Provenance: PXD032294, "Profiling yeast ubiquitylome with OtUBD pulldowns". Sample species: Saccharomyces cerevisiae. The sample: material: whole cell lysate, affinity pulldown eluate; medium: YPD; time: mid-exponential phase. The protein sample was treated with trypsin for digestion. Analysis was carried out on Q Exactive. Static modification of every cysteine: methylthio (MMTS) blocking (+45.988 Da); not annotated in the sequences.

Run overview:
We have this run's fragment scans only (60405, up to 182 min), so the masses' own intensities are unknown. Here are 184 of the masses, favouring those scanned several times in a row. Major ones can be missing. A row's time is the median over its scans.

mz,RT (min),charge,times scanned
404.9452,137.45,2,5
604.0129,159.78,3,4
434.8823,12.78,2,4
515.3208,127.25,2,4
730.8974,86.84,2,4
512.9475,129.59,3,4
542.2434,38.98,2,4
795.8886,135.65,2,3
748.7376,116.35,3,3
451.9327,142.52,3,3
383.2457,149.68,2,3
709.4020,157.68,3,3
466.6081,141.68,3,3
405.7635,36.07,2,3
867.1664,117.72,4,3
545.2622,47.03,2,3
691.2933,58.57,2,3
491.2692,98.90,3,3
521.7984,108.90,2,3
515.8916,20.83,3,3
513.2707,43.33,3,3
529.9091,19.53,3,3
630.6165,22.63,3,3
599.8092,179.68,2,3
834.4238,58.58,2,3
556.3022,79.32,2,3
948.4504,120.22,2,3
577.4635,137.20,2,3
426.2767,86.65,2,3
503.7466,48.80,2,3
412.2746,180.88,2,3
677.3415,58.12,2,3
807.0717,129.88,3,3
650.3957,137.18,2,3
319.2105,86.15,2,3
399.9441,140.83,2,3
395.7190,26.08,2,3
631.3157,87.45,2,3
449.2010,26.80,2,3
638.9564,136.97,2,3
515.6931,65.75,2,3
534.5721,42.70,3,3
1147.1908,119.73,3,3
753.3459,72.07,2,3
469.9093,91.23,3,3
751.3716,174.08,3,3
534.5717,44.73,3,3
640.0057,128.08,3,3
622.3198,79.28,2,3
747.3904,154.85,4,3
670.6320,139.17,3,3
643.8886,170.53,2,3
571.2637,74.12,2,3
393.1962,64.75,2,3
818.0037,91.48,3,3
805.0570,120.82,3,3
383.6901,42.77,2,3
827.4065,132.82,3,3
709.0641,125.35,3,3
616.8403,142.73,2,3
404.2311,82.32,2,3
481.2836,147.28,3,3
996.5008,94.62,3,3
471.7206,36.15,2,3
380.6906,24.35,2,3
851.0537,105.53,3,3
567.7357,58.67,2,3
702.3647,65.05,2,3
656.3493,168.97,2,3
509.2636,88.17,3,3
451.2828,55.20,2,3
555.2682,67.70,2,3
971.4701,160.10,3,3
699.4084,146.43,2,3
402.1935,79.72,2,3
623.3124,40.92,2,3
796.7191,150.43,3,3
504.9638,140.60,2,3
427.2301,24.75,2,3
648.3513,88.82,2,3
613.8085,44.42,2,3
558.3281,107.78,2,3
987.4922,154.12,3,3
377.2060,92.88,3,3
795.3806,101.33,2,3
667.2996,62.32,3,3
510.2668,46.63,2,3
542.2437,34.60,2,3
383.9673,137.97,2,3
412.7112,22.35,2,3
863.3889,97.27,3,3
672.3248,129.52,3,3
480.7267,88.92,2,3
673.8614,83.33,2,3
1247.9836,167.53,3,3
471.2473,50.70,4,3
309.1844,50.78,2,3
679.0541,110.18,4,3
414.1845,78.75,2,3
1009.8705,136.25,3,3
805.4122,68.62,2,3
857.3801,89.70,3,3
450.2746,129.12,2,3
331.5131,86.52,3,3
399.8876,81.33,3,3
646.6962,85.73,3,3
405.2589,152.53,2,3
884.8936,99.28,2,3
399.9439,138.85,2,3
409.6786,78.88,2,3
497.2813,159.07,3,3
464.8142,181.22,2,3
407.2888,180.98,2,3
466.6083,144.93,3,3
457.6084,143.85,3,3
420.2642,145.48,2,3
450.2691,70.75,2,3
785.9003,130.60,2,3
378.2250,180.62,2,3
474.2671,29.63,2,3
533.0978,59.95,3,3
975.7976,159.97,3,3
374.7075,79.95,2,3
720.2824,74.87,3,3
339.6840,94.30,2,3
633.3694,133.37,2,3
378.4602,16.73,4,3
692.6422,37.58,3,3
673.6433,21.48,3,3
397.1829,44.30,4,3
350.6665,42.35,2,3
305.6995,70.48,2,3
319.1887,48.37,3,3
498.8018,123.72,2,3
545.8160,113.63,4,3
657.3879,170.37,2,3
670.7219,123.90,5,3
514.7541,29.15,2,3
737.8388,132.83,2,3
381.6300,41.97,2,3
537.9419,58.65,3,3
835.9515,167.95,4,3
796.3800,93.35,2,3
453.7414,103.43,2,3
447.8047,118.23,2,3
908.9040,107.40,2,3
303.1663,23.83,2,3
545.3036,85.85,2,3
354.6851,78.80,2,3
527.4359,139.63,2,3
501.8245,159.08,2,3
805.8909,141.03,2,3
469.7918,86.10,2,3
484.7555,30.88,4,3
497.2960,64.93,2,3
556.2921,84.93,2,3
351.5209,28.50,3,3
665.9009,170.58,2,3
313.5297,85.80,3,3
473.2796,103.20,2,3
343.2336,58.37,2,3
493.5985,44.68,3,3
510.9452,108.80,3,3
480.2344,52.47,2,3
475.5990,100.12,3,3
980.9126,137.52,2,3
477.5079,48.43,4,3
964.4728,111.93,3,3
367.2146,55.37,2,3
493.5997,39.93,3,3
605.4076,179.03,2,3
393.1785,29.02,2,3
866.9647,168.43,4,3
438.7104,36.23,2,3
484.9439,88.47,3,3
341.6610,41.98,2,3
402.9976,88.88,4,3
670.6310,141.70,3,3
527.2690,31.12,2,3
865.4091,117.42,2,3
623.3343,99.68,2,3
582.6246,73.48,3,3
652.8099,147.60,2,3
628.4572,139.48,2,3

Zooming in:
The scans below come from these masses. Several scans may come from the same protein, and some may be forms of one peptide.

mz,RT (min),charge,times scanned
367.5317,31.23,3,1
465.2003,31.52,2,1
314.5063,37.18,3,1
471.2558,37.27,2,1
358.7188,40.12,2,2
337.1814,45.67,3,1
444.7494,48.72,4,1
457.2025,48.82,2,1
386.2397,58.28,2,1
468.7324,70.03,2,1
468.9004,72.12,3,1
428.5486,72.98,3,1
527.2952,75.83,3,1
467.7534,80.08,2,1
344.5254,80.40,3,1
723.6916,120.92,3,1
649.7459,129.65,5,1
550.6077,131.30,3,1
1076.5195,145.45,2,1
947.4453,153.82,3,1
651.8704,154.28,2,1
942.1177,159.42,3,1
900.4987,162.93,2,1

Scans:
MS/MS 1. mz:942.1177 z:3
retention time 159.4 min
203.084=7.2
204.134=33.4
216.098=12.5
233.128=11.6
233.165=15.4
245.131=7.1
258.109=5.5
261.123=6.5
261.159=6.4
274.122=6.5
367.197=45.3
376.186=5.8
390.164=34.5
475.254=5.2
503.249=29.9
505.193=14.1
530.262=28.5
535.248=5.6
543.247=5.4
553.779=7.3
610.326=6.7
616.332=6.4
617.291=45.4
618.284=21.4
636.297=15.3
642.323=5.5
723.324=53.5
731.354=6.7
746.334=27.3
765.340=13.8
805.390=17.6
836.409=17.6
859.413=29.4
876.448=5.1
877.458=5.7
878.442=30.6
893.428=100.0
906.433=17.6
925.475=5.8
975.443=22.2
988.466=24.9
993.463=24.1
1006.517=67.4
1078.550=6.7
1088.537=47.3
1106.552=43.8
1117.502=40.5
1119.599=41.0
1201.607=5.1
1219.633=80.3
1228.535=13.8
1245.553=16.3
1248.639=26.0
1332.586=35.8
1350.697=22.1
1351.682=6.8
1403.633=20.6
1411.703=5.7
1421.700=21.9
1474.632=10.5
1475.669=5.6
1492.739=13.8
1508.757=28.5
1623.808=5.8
Assignments: 1219.633 b10 | 1088.537 b9-H2O | 617.291 y5 | 367.197 y3 | 1106.552 b9 | 1117.502 y9 | 1332.586 y11 | 204.134 y2 | 878.442 a7 | 859.413 y7 | 530.262 y4 | 746.334 y6 | 988.466 y8 | 993.463 b8 | 975.443 b8-H2O | 1421.700 b12 | 1403.633 y12 | 805.390 b6 | 906.433 b7 | 1245.553 y10 | 1492.739 b13 | 1228.535 y10-NH3 | 216.098 int(SQ) | 553.779 b9++ | 203.084 int(MA) | 245.131 b2-H2O | 610.326 b10++ | 1078.550 a9 | 274.122 int(MAA) | 258.109 int(QE) | 642.323 b5 | 1201.607 b10-H2O
Peptide: VYLEHYTSILMAASQEELESYYGK (99%)

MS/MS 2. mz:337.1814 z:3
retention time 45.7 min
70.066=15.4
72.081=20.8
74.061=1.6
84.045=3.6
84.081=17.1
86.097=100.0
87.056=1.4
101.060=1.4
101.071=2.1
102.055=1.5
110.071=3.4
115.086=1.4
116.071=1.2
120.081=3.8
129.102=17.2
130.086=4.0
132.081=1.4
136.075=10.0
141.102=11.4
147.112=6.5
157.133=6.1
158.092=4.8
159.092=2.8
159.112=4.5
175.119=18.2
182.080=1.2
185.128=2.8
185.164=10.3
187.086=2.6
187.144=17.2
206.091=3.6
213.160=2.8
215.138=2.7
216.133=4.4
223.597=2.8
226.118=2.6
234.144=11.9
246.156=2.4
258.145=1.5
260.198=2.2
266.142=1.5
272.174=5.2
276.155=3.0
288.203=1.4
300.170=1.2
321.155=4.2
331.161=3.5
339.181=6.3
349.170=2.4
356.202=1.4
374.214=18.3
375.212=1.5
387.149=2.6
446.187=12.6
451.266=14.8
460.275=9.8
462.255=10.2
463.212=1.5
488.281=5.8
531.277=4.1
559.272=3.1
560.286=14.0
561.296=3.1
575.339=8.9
Assignments: 86.097 immonium L/I | 175.119 y1 | 84.081 immonium K-NH3 | 451.266 y3 | 446.187 b4 | 136.075 immonium Y | 158.092 y1-NH3 | 216.133 b2 | 321.155 y2-NH3 | 531.277 a5 | 331.161 b3 | 559.272 b5 | 223.597 b4++
Peptide: SKDDIIYR (95%)

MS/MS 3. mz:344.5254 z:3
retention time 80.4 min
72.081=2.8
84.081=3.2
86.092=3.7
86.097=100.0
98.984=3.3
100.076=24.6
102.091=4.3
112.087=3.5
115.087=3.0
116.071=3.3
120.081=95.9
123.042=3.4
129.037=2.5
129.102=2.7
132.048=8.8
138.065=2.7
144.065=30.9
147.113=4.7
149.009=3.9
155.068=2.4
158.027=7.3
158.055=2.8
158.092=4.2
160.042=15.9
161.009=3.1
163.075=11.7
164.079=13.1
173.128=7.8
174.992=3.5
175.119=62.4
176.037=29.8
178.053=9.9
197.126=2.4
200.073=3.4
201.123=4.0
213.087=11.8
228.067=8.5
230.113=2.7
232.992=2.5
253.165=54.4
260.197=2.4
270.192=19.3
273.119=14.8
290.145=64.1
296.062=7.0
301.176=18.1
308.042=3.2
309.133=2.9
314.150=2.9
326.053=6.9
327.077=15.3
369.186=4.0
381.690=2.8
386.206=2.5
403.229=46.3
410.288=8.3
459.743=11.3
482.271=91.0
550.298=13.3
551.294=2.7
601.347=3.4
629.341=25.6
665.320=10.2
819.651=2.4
Assignments: 86.097 immonium L/I | 120.081 immonium F | 482.271 b4 | 290.145 y2 | 175.119 y1 | 253.165 b2-NH3 | 403.229 y3 | 629.341 b5 | 270.192 b2 | 273.119 y2-NH3 | 550.298 y4 | 213.087 int(PD) | 459.743 y7++ | 665.320 y5 | 158.092 y1-NH3 | 369.186 int(RPD) | 112.087 immonium R-NH3 | 601.347 a5 | 381.690 y6++ | 386.206 y3-NH3
Peptide: LRPDFLDR (99%)

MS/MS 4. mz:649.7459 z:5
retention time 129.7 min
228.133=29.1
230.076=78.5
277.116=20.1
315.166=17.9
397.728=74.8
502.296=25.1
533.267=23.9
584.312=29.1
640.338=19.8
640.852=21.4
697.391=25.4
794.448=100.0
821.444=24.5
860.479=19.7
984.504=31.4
Assignments: 794.448 y8 | 230.076 b2 | 397.728 y8++ | 584.312 y6 | 228.133 int(NL) | 697.391 y7 | 315.166 a3
Peptide: DNLTAGIIVAGYDDKNKGEVYTIPLGGSVHK (60%)

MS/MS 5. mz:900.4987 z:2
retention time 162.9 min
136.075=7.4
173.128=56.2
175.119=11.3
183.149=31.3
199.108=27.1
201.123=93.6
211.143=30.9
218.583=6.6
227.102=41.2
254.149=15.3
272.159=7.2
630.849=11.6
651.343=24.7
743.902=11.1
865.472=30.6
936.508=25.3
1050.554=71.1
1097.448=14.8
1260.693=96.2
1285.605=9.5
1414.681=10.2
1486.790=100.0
Assignments: 1486.790 y13 | 1260.693 y11 | 201.123 b2 | 1050.554 y9 | 173.128 a2 | 227.102 int(PE) | 183.149 int(LP-CO) | 211.143 int(LP) | 865.472 y7 | 199.108 int(PE-CO) | 936.508 y8 | 651.343 y5 | 630.849 y11++ | 175.119 y1 | 743.902 y13++
Peptide: TVLPEPINATISLFER (99%)

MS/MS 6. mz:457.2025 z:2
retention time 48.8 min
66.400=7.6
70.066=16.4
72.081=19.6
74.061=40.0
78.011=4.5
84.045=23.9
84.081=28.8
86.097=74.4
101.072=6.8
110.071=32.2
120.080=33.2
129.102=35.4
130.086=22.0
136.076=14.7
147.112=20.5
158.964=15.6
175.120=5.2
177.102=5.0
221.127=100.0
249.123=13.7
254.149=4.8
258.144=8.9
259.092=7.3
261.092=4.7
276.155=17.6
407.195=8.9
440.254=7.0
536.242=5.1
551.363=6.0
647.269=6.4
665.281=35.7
Assignments: 221.127 a2 | 74.061 a1 | 665.281 y5 | 129.102 y1-H2O | 120.080 immonium F | 84.081 immonium K-NH3 | 84.045 immonium E-H2O | 130.086 y1-NH3 | 147.112 y1 | 276.155 y2 | 249.123 b2 | 258.144 y2-H2O | 407.195 y3 | 259.092 int(EE) | 647.269 y5-H2O | 536.242 y4 | 261.092 int(EM)
Peptide: TFEEMEK (99%)

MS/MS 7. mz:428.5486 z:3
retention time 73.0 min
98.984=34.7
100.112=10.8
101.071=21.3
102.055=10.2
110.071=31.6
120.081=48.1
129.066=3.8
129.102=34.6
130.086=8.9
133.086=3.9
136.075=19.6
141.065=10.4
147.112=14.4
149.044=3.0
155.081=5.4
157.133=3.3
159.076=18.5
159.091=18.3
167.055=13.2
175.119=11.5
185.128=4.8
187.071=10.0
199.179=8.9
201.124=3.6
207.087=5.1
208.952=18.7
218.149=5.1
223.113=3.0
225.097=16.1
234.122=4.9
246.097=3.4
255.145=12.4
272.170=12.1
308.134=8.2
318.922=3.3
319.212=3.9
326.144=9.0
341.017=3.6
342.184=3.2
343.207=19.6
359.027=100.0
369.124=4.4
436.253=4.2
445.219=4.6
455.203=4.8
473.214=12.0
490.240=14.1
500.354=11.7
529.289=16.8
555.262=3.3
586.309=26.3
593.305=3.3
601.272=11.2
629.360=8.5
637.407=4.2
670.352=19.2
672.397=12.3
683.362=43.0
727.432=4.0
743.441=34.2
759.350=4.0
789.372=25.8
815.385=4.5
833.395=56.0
Assignments: 120.081 immonium F | 683.362 y6 | 110.071 immonium H | 586.309 y5 | 101.071 immonium Q | 343.207 y3 | 159.091 immonium W | 529.289 y4 | 225.097 b2 | 255.145 y2-NH3 | 272.170 y2 | 473.214 b4 | 175.119 y1 | 601.272 b5 | 326.144 b3 | 308.134 b3-H2O | 207.087 b2-H2O | 455.203 b4-H2O | 445.219 a4 | 555.262 b10++ | 342.184 y6++
Peptide: HSTFQPGWAPR (99%)

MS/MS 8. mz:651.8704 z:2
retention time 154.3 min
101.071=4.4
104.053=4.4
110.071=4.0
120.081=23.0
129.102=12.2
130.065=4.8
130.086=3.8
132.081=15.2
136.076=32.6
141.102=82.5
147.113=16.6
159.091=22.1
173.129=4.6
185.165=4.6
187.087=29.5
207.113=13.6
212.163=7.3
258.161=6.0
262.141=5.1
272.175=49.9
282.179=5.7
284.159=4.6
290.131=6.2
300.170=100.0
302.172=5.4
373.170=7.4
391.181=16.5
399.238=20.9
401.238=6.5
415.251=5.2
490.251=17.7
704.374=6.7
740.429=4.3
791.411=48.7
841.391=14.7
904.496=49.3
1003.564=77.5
Assignments: 300.170 b2 | 1003.564 y9 | 272.175 a2 | 904.496 y8 | 791.411 y7 | 159.091 immonium W | 399.238 b3 | 490.251 y4 | 147.113 y1 | 391.181 y3 | 129.102 y1-H2O | 373.170 y3-H2O | 704.374 y6 | 401.238 int(VLST) | 302.172 y5++ | 415.251 int(LSTL) | 262.141 y2 | 130.086 y1-NH3
Peptide: LWVLSTLVEDK (99%)

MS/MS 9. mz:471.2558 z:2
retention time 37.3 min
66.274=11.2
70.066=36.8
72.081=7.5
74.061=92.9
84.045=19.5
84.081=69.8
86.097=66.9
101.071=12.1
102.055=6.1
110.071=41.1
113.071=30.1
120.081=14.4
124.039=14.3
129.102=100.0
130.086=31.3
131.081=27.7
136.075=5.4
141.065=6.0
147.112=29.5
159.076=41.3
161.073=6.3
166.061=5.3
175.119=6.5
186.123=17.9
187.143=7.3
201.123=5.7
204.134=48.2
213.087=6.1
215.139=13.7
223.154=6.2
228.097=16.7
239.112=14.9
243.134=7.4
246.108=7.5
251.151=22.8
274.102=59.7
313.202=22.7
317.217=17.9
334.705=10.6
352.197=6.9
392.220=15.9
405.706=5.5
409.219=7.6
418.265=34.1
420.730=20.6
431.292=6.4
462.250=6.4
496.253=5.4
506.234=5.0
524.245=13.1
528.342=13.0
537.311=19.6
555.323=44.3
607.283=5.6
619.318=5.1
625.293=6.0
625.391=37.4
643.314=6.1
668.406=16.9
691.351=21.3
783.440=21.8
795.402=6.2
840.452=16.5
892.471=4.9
Assignments: 129.102 y1-H2O | 74.061 a1 | 84.081 immonium K-NH3 | 86.097 immonium L/I | 274.102 b3 | 204.134 y2 | 555.323 y5 | 159.076 b2 | 110.071 immonium H | 418.265 y4 | 130.086 y1-NH3 | 147.112 y1 | 131.081 a2 | 251.151 int(IH) | 783.440 y7 | 420.730 y8++ | 537.311 y5-H2O | 317.217 y3 | 186.123 y2-H2O | 668.406 y6 | 840.452 y8 | 392.220 y7++ | 239.112 int(HT) | 215.139 int(TL) | 524.245 b5 | 334.705 y6++ | 409.219 int(HTLG) | 246.108 a3 | 187.143 int(TL-CO) | 352.197 int(IHT) | 462.250 p-H2O++ | 795.402 b8 | 223.154 int(IH-CO) | 141.065 b2-H2O | 625.293 b6 | 201.123 y4-NH3++ | 607.283 b6-H2O | 496.253 a5 | 506.234 b5-H2O
Peptide: TGDIHTLGK (99%)

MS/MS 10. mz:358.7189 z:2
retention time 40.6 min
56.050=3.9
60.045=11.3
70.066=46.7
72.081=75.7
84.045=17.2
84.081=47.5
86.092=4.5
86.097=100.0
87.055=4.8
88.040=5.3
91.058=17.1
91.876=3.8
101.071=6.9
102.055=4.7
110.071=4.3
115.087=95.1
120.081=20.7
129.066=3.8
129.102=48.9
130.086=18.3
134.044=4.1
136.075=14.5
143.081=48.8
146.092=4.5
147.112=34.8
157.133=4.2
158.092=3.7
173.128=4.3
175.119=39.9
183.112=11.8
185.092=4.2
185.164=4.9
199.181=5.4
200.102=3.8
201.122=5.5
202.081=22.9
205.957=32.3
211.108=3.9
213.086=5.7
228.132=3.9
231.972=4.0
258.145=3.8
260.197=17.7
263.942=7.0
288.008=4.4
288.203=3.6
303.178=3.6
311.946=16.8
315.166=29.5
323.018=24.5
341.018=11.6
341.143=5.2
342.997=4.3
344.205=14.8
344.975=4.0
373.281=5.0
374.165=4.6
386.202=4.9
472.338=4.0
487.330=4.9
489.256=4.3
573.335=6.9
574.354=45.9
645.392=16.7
Assignments: 86.097 immonium L/I | 115.087 a2 | 129.102 y1-H2O | 143.081 b2 | 84.081 immonium K-NH3 | 574.354 y5 | 147.112 y1 | 315.166 int(SNL) | 130.086 y1-NH3 | 260.197 y2 | 645.392 y6 | 60.045 immonium S | 373.281 y3 | 386.202 int(ASNL) | 87.055 immonium N
Peptide: AASNLIK (99%)

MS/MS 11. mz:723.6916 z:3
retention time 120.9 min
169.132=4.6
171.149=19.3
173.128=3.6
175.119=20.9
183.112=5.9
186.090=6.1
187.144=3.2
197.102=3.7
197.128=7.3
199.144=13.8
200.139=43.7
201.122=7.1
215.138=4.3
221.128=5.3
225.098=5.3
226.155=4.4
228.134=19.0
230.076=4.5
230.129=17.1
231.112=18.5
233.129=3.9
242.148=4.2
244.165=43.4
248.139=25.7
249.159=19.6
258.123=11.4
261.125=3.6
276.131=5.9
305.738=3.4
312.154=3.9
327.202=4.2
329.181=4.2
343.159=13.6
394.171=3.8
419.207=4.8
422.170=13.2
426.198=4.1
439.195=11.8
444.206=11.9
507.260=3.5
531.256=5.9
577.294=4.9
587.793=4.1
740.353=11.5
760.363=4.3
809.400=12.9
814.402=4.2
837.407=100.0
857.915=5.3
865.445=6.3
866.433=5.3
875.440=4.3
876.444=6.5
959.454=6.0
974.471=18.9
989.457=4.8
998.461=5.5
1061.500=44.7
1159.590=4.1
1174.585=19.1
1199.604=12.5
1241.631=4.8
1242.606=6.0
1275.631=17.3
Assignments: 837.407 y7 | 1061.500 y9 | 200.139 int(IN-CO) | 248.139 a2 | 175.119 y1 | 1174.585 y10 | 228.134 int(IN) | 974.471 y8 | 1275.631 y11 | 343.159 int(IND) | 422.170 b3-NH3 | 809.400 y14++ | 444.206 int(NDLT) | 439.195 b3 | 740.353 y6 | 258.123 b2-H2O | 197.128 int(LT-H2O) | 201.122 int(IS) | 183.112 int(IS-H2O) | 531.256 y9++ | 276.131 b2 | 225.098 int(SH) | 577.294 y5 | 419.207 y7++ | 989.457 b17-NH3++ | 230.076 int(ND) | 215.138 int(LT) | 587.793 y10++ | 233.129 int(PY-CO) | 197.102 int(SH-CO) | 173.128 int(IS-CO) | 261.125 int(PY) | 187.144 int(LT-CO)
Peptide: QFYINDLTISHPYATTER (99%)

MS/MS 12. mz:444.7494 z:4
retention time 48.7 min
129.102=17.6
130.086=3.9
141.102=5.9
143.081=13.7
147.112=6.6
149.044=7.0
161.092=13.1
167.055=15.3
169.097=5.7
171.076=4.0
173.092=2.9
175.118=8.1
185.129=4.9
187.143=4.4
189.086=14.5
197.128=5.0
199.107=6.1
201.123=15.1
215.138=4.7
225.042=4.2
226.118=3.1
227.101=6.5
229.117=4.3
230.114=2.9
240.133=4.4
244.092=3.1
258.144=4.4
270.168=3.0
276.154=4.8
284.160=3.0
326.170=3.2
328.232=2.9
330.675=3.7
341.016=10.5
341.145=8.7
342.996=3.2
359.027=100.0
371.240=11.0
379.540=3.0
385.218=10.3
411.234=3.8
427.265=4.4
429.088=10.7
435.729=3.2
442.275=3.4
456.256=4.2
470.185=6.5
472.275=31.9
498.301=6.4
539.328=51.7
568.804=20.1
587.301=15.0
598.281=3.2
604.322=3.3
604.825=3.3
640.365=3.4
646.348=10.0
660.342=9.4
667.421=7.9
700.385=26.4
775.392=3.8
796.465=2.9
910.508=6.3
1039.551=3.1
Assignments: 539.328 y5 | 568.804 y10++ | 143.081 b2 | 371.240 y3 | 385.218 b3 | 341.145 int(PEN) | 175.118 y1 | 667.421 y6 | 470.185 int(PENE) | 498.301 b4 | 910.508 y8 | 427.265 int(AK(+114.04)L) | 240.133 int(AAP) | 442.275 y4 | 604.825 y11++ M+1 | 604.322 y11++ | 598.281 int(PENEK) | 1039.551 y9 | 270.168 y5++ | 379.540 y10+++ | 796.465 y7
Peptide: AAK(+114.04)LAAPENEKPAPVR (90%)

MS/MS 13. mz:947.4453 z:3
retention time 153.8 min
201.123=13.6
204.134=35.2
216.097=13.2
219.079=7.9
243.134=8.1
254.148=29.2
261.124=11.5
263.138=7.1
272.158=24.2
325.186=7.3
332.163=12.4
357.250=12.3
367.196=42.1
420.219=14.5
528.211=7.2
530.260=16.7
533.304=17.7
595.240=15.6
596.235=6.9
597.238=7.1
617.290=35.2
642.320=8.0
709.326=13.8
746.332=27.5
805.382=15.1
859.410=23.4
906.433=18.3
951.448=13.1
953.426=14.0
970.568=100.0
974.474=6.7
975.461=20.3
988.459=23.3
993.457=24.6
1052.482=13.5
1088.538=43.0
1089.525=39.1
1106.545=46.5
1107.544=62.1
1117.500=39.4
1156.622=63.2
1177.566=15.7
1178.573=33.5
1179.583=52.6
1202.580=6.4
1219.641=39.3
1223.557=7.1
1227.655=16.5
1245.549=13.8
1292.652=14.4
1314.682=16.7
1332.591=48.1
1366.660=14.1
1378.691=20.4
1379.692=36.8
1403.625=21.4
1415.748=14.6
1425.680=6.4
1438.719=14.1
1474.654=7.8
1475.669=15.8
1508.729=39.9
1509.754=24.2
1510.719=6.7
Compared with scan 1, the neutral mass is about 15.98 Da heavier. The peaks in common include that scan's y5, y6, y7, y8, y9, y10, y11 and y12. Shifted by that mass: scan 1's b13 to 1508.729.
Assignments: 1107.544 b9 M+1 | 1332.591 y11 | 1106.545 b9 | 1088.538 b9-H2O | 367.196 y3 | 1508.729 b13 | 1117.500 y9 | 1219.641 b10 | 204.134 y2 | 617.290 y5 | 746.332 y6 | 993.457 b8 | 859.410 y7 | 988.459 y8 | 1403.625 y12 | 975.461 b8-H2O | 906.433 b7 | 530.260 y4 | 805.382 b6 | 1366.660 b11 | 1245.549 y10 | 201.123 int(SI) | 216.097 int(SQ) | 332.163 int(LM(+15.99)A) | 261.124 int(LM(+15.99)) | 243.134 int(LE) | 642.320 b5 | 219.079 int(M(+15.99)A) | 1474.654 y13 | 263.138 b2
Peptide: VYLEHYTSILM(+15.99)AASQEELESYYGK (99%)

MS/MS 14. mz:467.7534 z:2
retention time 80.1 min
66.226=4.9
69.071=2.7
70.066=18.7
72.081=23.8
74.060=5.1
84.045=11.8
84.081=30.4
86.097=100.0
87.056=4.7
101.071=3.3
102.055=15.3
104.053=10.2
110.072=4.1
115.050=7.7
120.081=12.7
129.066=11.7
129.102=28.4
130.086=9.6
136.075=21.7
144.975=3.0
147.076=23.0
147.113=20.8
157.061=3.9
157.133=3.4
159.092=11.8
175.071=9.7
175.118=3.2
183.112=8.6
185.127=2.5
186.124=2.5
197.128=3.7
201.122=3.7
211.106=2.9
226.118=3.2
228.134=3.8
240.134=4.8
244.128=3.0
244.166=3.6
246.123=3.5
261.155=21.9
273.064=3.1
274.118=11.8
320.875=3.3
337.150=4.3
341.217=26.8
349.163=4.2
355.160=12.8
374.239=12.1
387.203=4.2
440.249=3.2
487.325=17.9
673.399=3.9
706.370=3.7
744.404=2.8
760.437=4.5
Assignments: 86.097 immonium L/I | 84.081 immonium K-NH3 | 129.102 y1-H2O | 341.217 int(LIN) | 147.076 a2 | 261.155 y2 | 147.113 y1 | 487.325 y4 | 374.239 y3 | 274.118 int(SW) | 159.092 immonium W | 175.071 b2 | 130.086 y1-NH3 | 87.056 immonium N | 760.437 y6 | 387.203 int(SWL) | 157.061 b2-H2O | 673.399 y5 | 228.134 int(IN) | 244.166 y4++ | 246.123 int(SW-CO) | 244.128 y2-NH3
Peptide: SSSWLINK (99%)

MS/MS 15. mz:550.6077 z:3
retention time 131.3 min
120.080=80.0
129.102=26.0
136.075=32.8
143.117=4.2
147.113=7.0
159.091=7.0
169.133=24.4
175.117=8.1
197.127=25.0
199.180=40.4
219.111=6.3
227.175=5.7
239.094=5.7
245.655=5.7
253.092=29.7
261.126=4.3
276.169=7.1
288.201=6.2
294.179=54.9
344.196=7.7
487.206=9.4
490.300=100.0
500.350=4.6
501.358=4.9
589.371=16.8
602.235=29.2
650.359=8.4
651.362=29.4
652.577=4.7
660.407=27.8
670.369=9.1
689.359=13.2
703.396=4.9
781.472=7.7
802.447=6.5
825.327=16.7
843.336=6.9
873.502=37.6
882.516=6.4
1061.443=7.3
Assignments: 490.300 y4 | 120.080 immonium F | 294.179 y2 | 136.075 immonium Y | 253.092 int(HD) | 602.235 b4 | 660.407 y6 | 129.102 y1-H2O | 197.127 y3++ | 589.371 y5 | 825.327 b7-H2O | 487.206 b3 | 344.196 int(PVF) | 1061.443 b9 | 276.169 y2-H2O | 147.113 y1 | 159.091 immonium W | 843.336 b7 | 219.111 int(FA) | 245.655 y4++
Peptide: YWHDPGSFAVPVFK (99%)

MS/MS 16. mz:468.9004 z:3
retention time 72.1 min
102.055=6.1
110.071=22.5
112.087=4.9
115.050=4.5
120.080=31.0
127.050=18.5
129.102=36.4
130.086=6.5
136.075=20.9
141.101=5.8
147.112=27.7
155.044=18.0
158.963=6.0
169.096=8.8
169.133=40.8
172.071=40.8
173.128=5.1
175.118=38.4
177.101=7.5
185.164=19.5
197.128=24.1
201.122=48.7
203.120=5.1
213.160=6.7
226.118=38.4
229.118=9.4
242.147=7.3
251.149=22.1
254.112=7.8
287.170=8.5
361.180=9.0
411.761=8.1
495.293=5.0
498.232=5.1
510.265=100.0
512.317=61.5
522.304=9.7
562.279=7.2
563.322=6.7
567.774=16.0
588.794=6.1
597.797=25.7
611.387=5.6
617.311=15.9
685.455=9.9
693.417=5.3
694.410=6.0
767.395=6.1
Assignments: 510.265 y8++ | 172.071 b2 | 175.118 y1 | 120.080 immonium F | 155.044 b2-NH3 | 567.774 y9++ | 617.311 y10++ | 522.304 y4 | 254.112 b3-NH3 | 102.055 immonium E | 498.232 int(DPER) | 112.087 immonium R-NH3
Peptide: GNVDPERDFTVR (90%)

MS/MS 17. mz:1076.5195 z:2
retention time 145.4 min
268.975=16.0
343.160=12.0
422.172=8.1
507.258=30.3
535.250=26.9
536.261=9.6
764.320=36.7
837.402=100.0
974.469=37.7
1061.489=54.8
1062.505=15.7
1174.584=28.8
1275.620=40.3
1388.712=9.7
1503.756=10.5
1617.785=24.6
Relative to scan 11, the neutral mass is about 17.03 Da lighter. Shared peaks include that scan's y7, y8, y9, y10 and y11. Shifted by that mass: that scan's b3 to 422.172.
Assignments: 837.402 y7 | 1061.489 y9 | 1275.620 y11 | 974.469 y8 | 764.320 b6 | 507.258 a4 | 1174.584 y10 | 535.250 b4 | 1617.785 y14 | 343.160 int(IND) | 1503.756 y13 | 1388.712 y12 | 422.172 b3
Peptide: (-17.03)-QFYINDLTISHPYATTER (99%)

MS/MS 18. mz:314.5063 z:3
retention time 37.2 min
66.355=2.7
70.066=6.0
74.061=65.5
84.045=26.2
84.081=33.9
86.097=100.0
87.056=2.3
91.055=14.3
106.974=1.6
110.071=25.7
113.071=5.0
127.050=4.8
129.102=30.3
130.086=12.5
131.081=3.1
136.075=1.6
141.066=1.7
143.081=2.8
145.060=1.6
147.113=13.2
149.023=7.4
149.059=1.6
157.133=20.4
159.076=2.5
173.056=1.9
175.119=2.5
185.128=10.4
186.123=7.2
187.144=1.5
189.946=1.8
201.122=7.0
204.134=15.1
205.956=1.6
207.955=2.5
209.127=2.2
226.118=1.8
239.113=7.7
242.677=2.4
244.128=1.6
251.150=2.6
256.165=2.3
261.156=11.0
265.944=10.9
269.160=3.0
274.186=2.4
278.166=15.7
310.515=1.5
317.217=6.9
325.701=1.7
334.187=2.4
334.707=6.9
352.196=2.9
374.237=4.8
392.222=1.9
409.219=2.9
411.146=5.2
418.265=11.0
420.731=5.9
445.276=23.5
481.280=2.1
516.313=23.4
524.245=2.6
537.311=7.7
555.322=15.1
The same neutral mass as scan 9, at another charge and at about the same time. The peaks in common include scan 9's y1, y2, y3, y4, y5, y6++, y7++ and y8++.
Assignments: 86.097 immonium L/I | 74.061 y1++ | 84.081 immonium K-NH3 | 129.102 y1-H2O | 110.071 immonium H | 278.166 y5++ | 204.134 y2 | 555.322 y5 | 147.113 y1 | 130.086 y1-NH3 | 418.265 y4 | 537.311 y5-H2O | 239.113 int(HT) | 186.123 y2-H2O | 201.122 y4-NH3++ | 334.707 y6++ | 317.217 y3 | 420.731 y8++ | 131.081 a2 | 269.160 y5-H2O++ | 409.219 int(HTLG) | 352.196 int(IHT) | 251.150 int(IH) | 524.245 b5 | 159.076 b2 | 334.187 int(IHT-H2O) | 392.222 y7++ | 173.056 int(GD) | 325.701 y6-H2O++ | 141.066 b2-H2O | 145.060 int(GD-CO)
Peptide: TGDIHTLGK (99%)

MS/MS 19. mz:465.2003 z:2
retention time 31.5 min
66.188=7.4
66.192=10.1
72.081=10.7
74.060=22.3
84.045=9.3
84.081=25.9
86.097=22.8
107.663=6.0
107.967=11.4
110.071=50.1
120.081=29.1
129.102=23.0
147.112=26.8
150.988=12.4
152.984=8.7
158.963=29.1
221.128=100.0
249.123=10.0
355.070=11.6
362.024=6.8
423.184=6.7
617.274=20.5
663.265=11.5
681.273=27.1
Against scan 6, this peptide measures about 16.00 Da heavier. Recurring here: that scan's b2 and y1. Shifted by that mass: scan 6's y3 to 423.184, y5 to 681.273.
Assignments: 221.128 a2 | 120.081 immonium F | 681.273 y5 | 147.112 y1 | 84.081 immonium K-NH3 | 129.102 y1-H2O | 74.060 a1 | 617.274 y5-CH4SO | 663.265 y5-H2O | 249.123 b2 | 84.045 immonium E-H2O | 423.184 y3
Peptide: TFEEM(+15.99)EK (95%)

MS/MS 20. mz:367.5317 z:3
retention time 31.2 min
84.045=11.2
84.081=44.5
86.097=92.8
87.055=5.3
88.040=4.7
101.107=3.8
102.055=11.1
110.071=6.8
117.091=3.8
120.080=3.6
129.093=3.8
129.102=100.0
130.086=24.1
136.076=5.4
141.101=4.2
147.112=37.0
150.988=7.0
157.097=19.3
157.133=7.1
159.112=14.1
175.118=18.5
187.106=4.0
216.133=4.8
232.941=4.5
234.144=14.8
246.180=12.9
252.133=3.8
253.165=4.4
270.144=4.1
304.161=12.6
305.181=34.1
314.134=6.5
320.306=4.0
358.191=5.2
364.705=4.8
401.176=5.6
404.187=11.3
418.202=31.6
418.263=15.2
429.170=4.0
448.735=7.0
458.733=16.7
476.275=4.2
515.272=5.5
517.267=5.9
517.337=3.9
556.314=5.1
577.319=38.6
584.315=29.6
Assignments: 86.097 immonium L/I | 418.202 y3 | 584.315 b5 | 175.118 y1 | 458.733 y7++ | 304.161 y2 | 84.045 immonium E-H2O | 102.055 immonium E | 157.133 a2 | 517.267 y4 | 401.176 y3-NH3 | 515.272 y8++ | 87.055 immonium N | 556.314 a5
Peptide: ALRENVNER (99%)

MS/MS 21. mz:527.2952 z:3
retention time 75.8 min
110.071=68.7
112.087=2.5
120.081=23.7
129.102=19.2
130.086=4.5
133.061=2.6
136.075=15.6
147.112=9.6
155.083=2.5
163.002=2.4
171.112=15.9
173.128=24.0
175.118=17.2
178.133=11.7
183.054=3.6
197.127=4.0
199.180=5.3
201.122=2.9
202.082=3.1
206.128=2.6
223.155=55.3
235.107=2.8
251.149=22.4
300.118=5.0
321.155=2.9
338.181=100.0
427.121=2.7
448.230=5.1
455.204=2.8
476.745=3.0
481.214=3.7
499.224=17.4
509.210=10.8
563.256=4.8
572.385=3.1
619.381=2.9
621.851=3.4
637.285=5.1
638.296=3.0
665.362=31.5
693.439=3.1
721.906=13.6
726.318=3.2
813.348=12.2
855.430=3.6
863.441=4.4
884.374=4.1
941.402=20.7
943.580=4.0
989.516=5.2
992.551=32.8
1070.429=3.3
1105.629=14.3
Assignments: 338.181 y2 | 110.071 immonium H | 223.155 a2 | 665.362 y12++ | 251.149 b2 | 175.118 y1 | 136.075 immonium Y | 721.906 y13++ | 300.118 int(PSD) | 197.127 int(VP) | 943.580 b9 | 621.851 b12++ | 321.155 y2-NH3 | 112.087 immonium R-NH3 | 155.083 int(PG)
Peptide: HIALRPGVVPSDYR (90%)

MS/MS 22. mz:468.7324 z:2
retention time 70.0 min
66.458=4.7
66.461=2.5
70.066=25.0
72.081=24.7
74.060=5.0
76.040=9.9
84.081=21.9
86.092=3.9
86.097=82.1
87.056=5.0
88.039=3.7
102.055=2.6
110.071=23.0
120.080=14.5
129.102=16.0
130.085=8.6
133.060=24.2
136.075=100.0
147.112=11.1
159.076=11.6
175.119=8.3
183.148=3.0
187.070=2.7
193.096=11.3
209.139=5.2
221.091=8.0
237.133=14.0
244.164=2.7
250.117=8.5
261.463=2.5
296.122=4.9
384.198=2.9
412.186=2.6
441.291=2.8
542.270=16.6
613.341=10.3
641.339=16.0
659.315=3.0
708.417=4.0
Assignments: 136.075 immonium Y | 72.081 immonium V | 133.060 y2 | 110.071 immonium H | 542.270 b5 | 641.339 b6 | 120.080 immonium F | 237.133 b2 | 159.076 int(TG) | 193.096 int(YG-CO) | 613.341 a6 | 76.040 y1 | 221.091 int(YG) | 209.139 a2 | 74.060 immonium T | 296.122 y3 | 384.198 b3
Peptide: HVFTGVYGG (99%)

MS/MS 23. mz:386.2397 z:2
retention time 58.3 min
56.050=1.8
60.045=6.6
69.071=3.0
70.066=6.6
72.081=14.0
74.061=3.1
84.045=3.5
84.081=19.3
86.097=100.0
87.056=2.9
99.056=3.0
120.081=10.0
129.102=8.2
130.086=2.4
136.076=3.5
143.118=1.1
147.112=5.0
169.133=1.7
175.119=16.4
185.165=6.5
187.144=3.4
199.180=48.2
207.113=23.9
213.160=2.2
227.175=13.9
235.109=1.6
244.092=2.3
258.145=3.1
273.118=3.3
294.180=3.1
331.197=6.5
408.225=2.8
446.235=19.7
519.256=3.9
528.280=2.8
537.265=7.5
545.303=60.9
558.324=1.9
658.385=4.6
Assignments: 86.097 immonium L/I | 545.303 y5 | 199.180 a2 | 446.235 y4 | 175.119 y1 | 72.081 immonium V | 227.175 b2 | 185.165 int(IV-CO) | 658.385 y6 | 273.118 y2-NH3 | 528.280 y5-NH3 | 213.160 int(IV)
Peptide: IIVGVDR (98%)

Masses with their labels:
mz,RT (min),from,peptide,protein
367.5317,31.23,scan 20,ALRENVNER,MNN1
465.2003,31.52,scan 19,TFEEM(+15.99)EK,MNN1
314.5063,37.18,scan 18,TGDIHTLGK,SEC63
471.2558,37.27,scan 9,TGDIHTLGK,SEC63
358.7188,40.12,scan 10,AASNLIK,SFB2
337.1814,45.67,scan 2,SKDDIIYR,MMP1
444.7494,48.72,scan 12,AAK(+114.04)LAAPENEKPAPVR,RPS15
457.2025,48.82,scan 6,TFEEMEK,MNN1
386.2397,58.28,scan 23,IIVGVDR,TPS1
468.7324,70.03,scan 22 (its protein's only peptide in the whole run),HVFTGVYGG,ASP1 (rests on one peptide)
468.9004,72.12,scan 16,GNVDPERDFTVR,ORC1
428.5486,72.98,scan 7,HSTFQPGWAPR,MSB1
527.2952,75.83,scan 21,HIALRPGVVPSDYR,SFB2
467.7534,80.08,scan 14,SSSWLINK,MNN1
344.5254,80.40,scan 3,LRPDFLDR,DPP1
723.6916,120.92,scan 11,QFYINDLTISHPYATTER,DPP1
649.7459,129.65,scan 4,DNLTAGIIVAGYDDKNKGEVYTIPLGGSVHK (uncertain),"PRE3, if the peptide is right"
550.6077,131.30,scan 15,YWHDPGSFAVPVFK,MMP1
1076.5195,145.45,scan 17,(-17.03)-QFYINDLTISHPYATTER,DPP1
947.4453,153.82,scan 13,VYLEHYTSILM(+15.99)AASQEELESYYGK,DPH5
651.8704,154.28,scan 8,LWVLSTLVEDK,SFB2
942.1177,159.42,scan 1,VYLEHYTSILMAASQEELESYYGK,DPH5
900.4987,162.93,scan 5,TVLPEPINATISLFER,SFB2

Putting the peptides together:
- Scans 2 and 15: 2 peptides of S-methylmethionine permease 1 (MMP1, Q12372). These scans cover residues 248-261 and 464-471 of its 583 residues.
- Scans 3, 11 and 17: 2 peptides of Diacylglycerol pyrophosphate phosphatase 1 (DPP1, Q05521). These scans cover residues 44-61 and 124-131 of its 289 residues.
- Scans 5, 8, 10 and 21: 4 peptides of SED5-binding protein 2 (SFB2, P53953). These scans cover residues 386-392, 676-689, 731-746 and 846-856 of its 876 residues.
- Scans 6, 14, 19 and 20: 3 peptides of Alpha-1,3-mannosyltransferase MNN1 (MNN1, P39106). These scans cover residues 100-107, 460-468 and 654-660 of its 762 residues.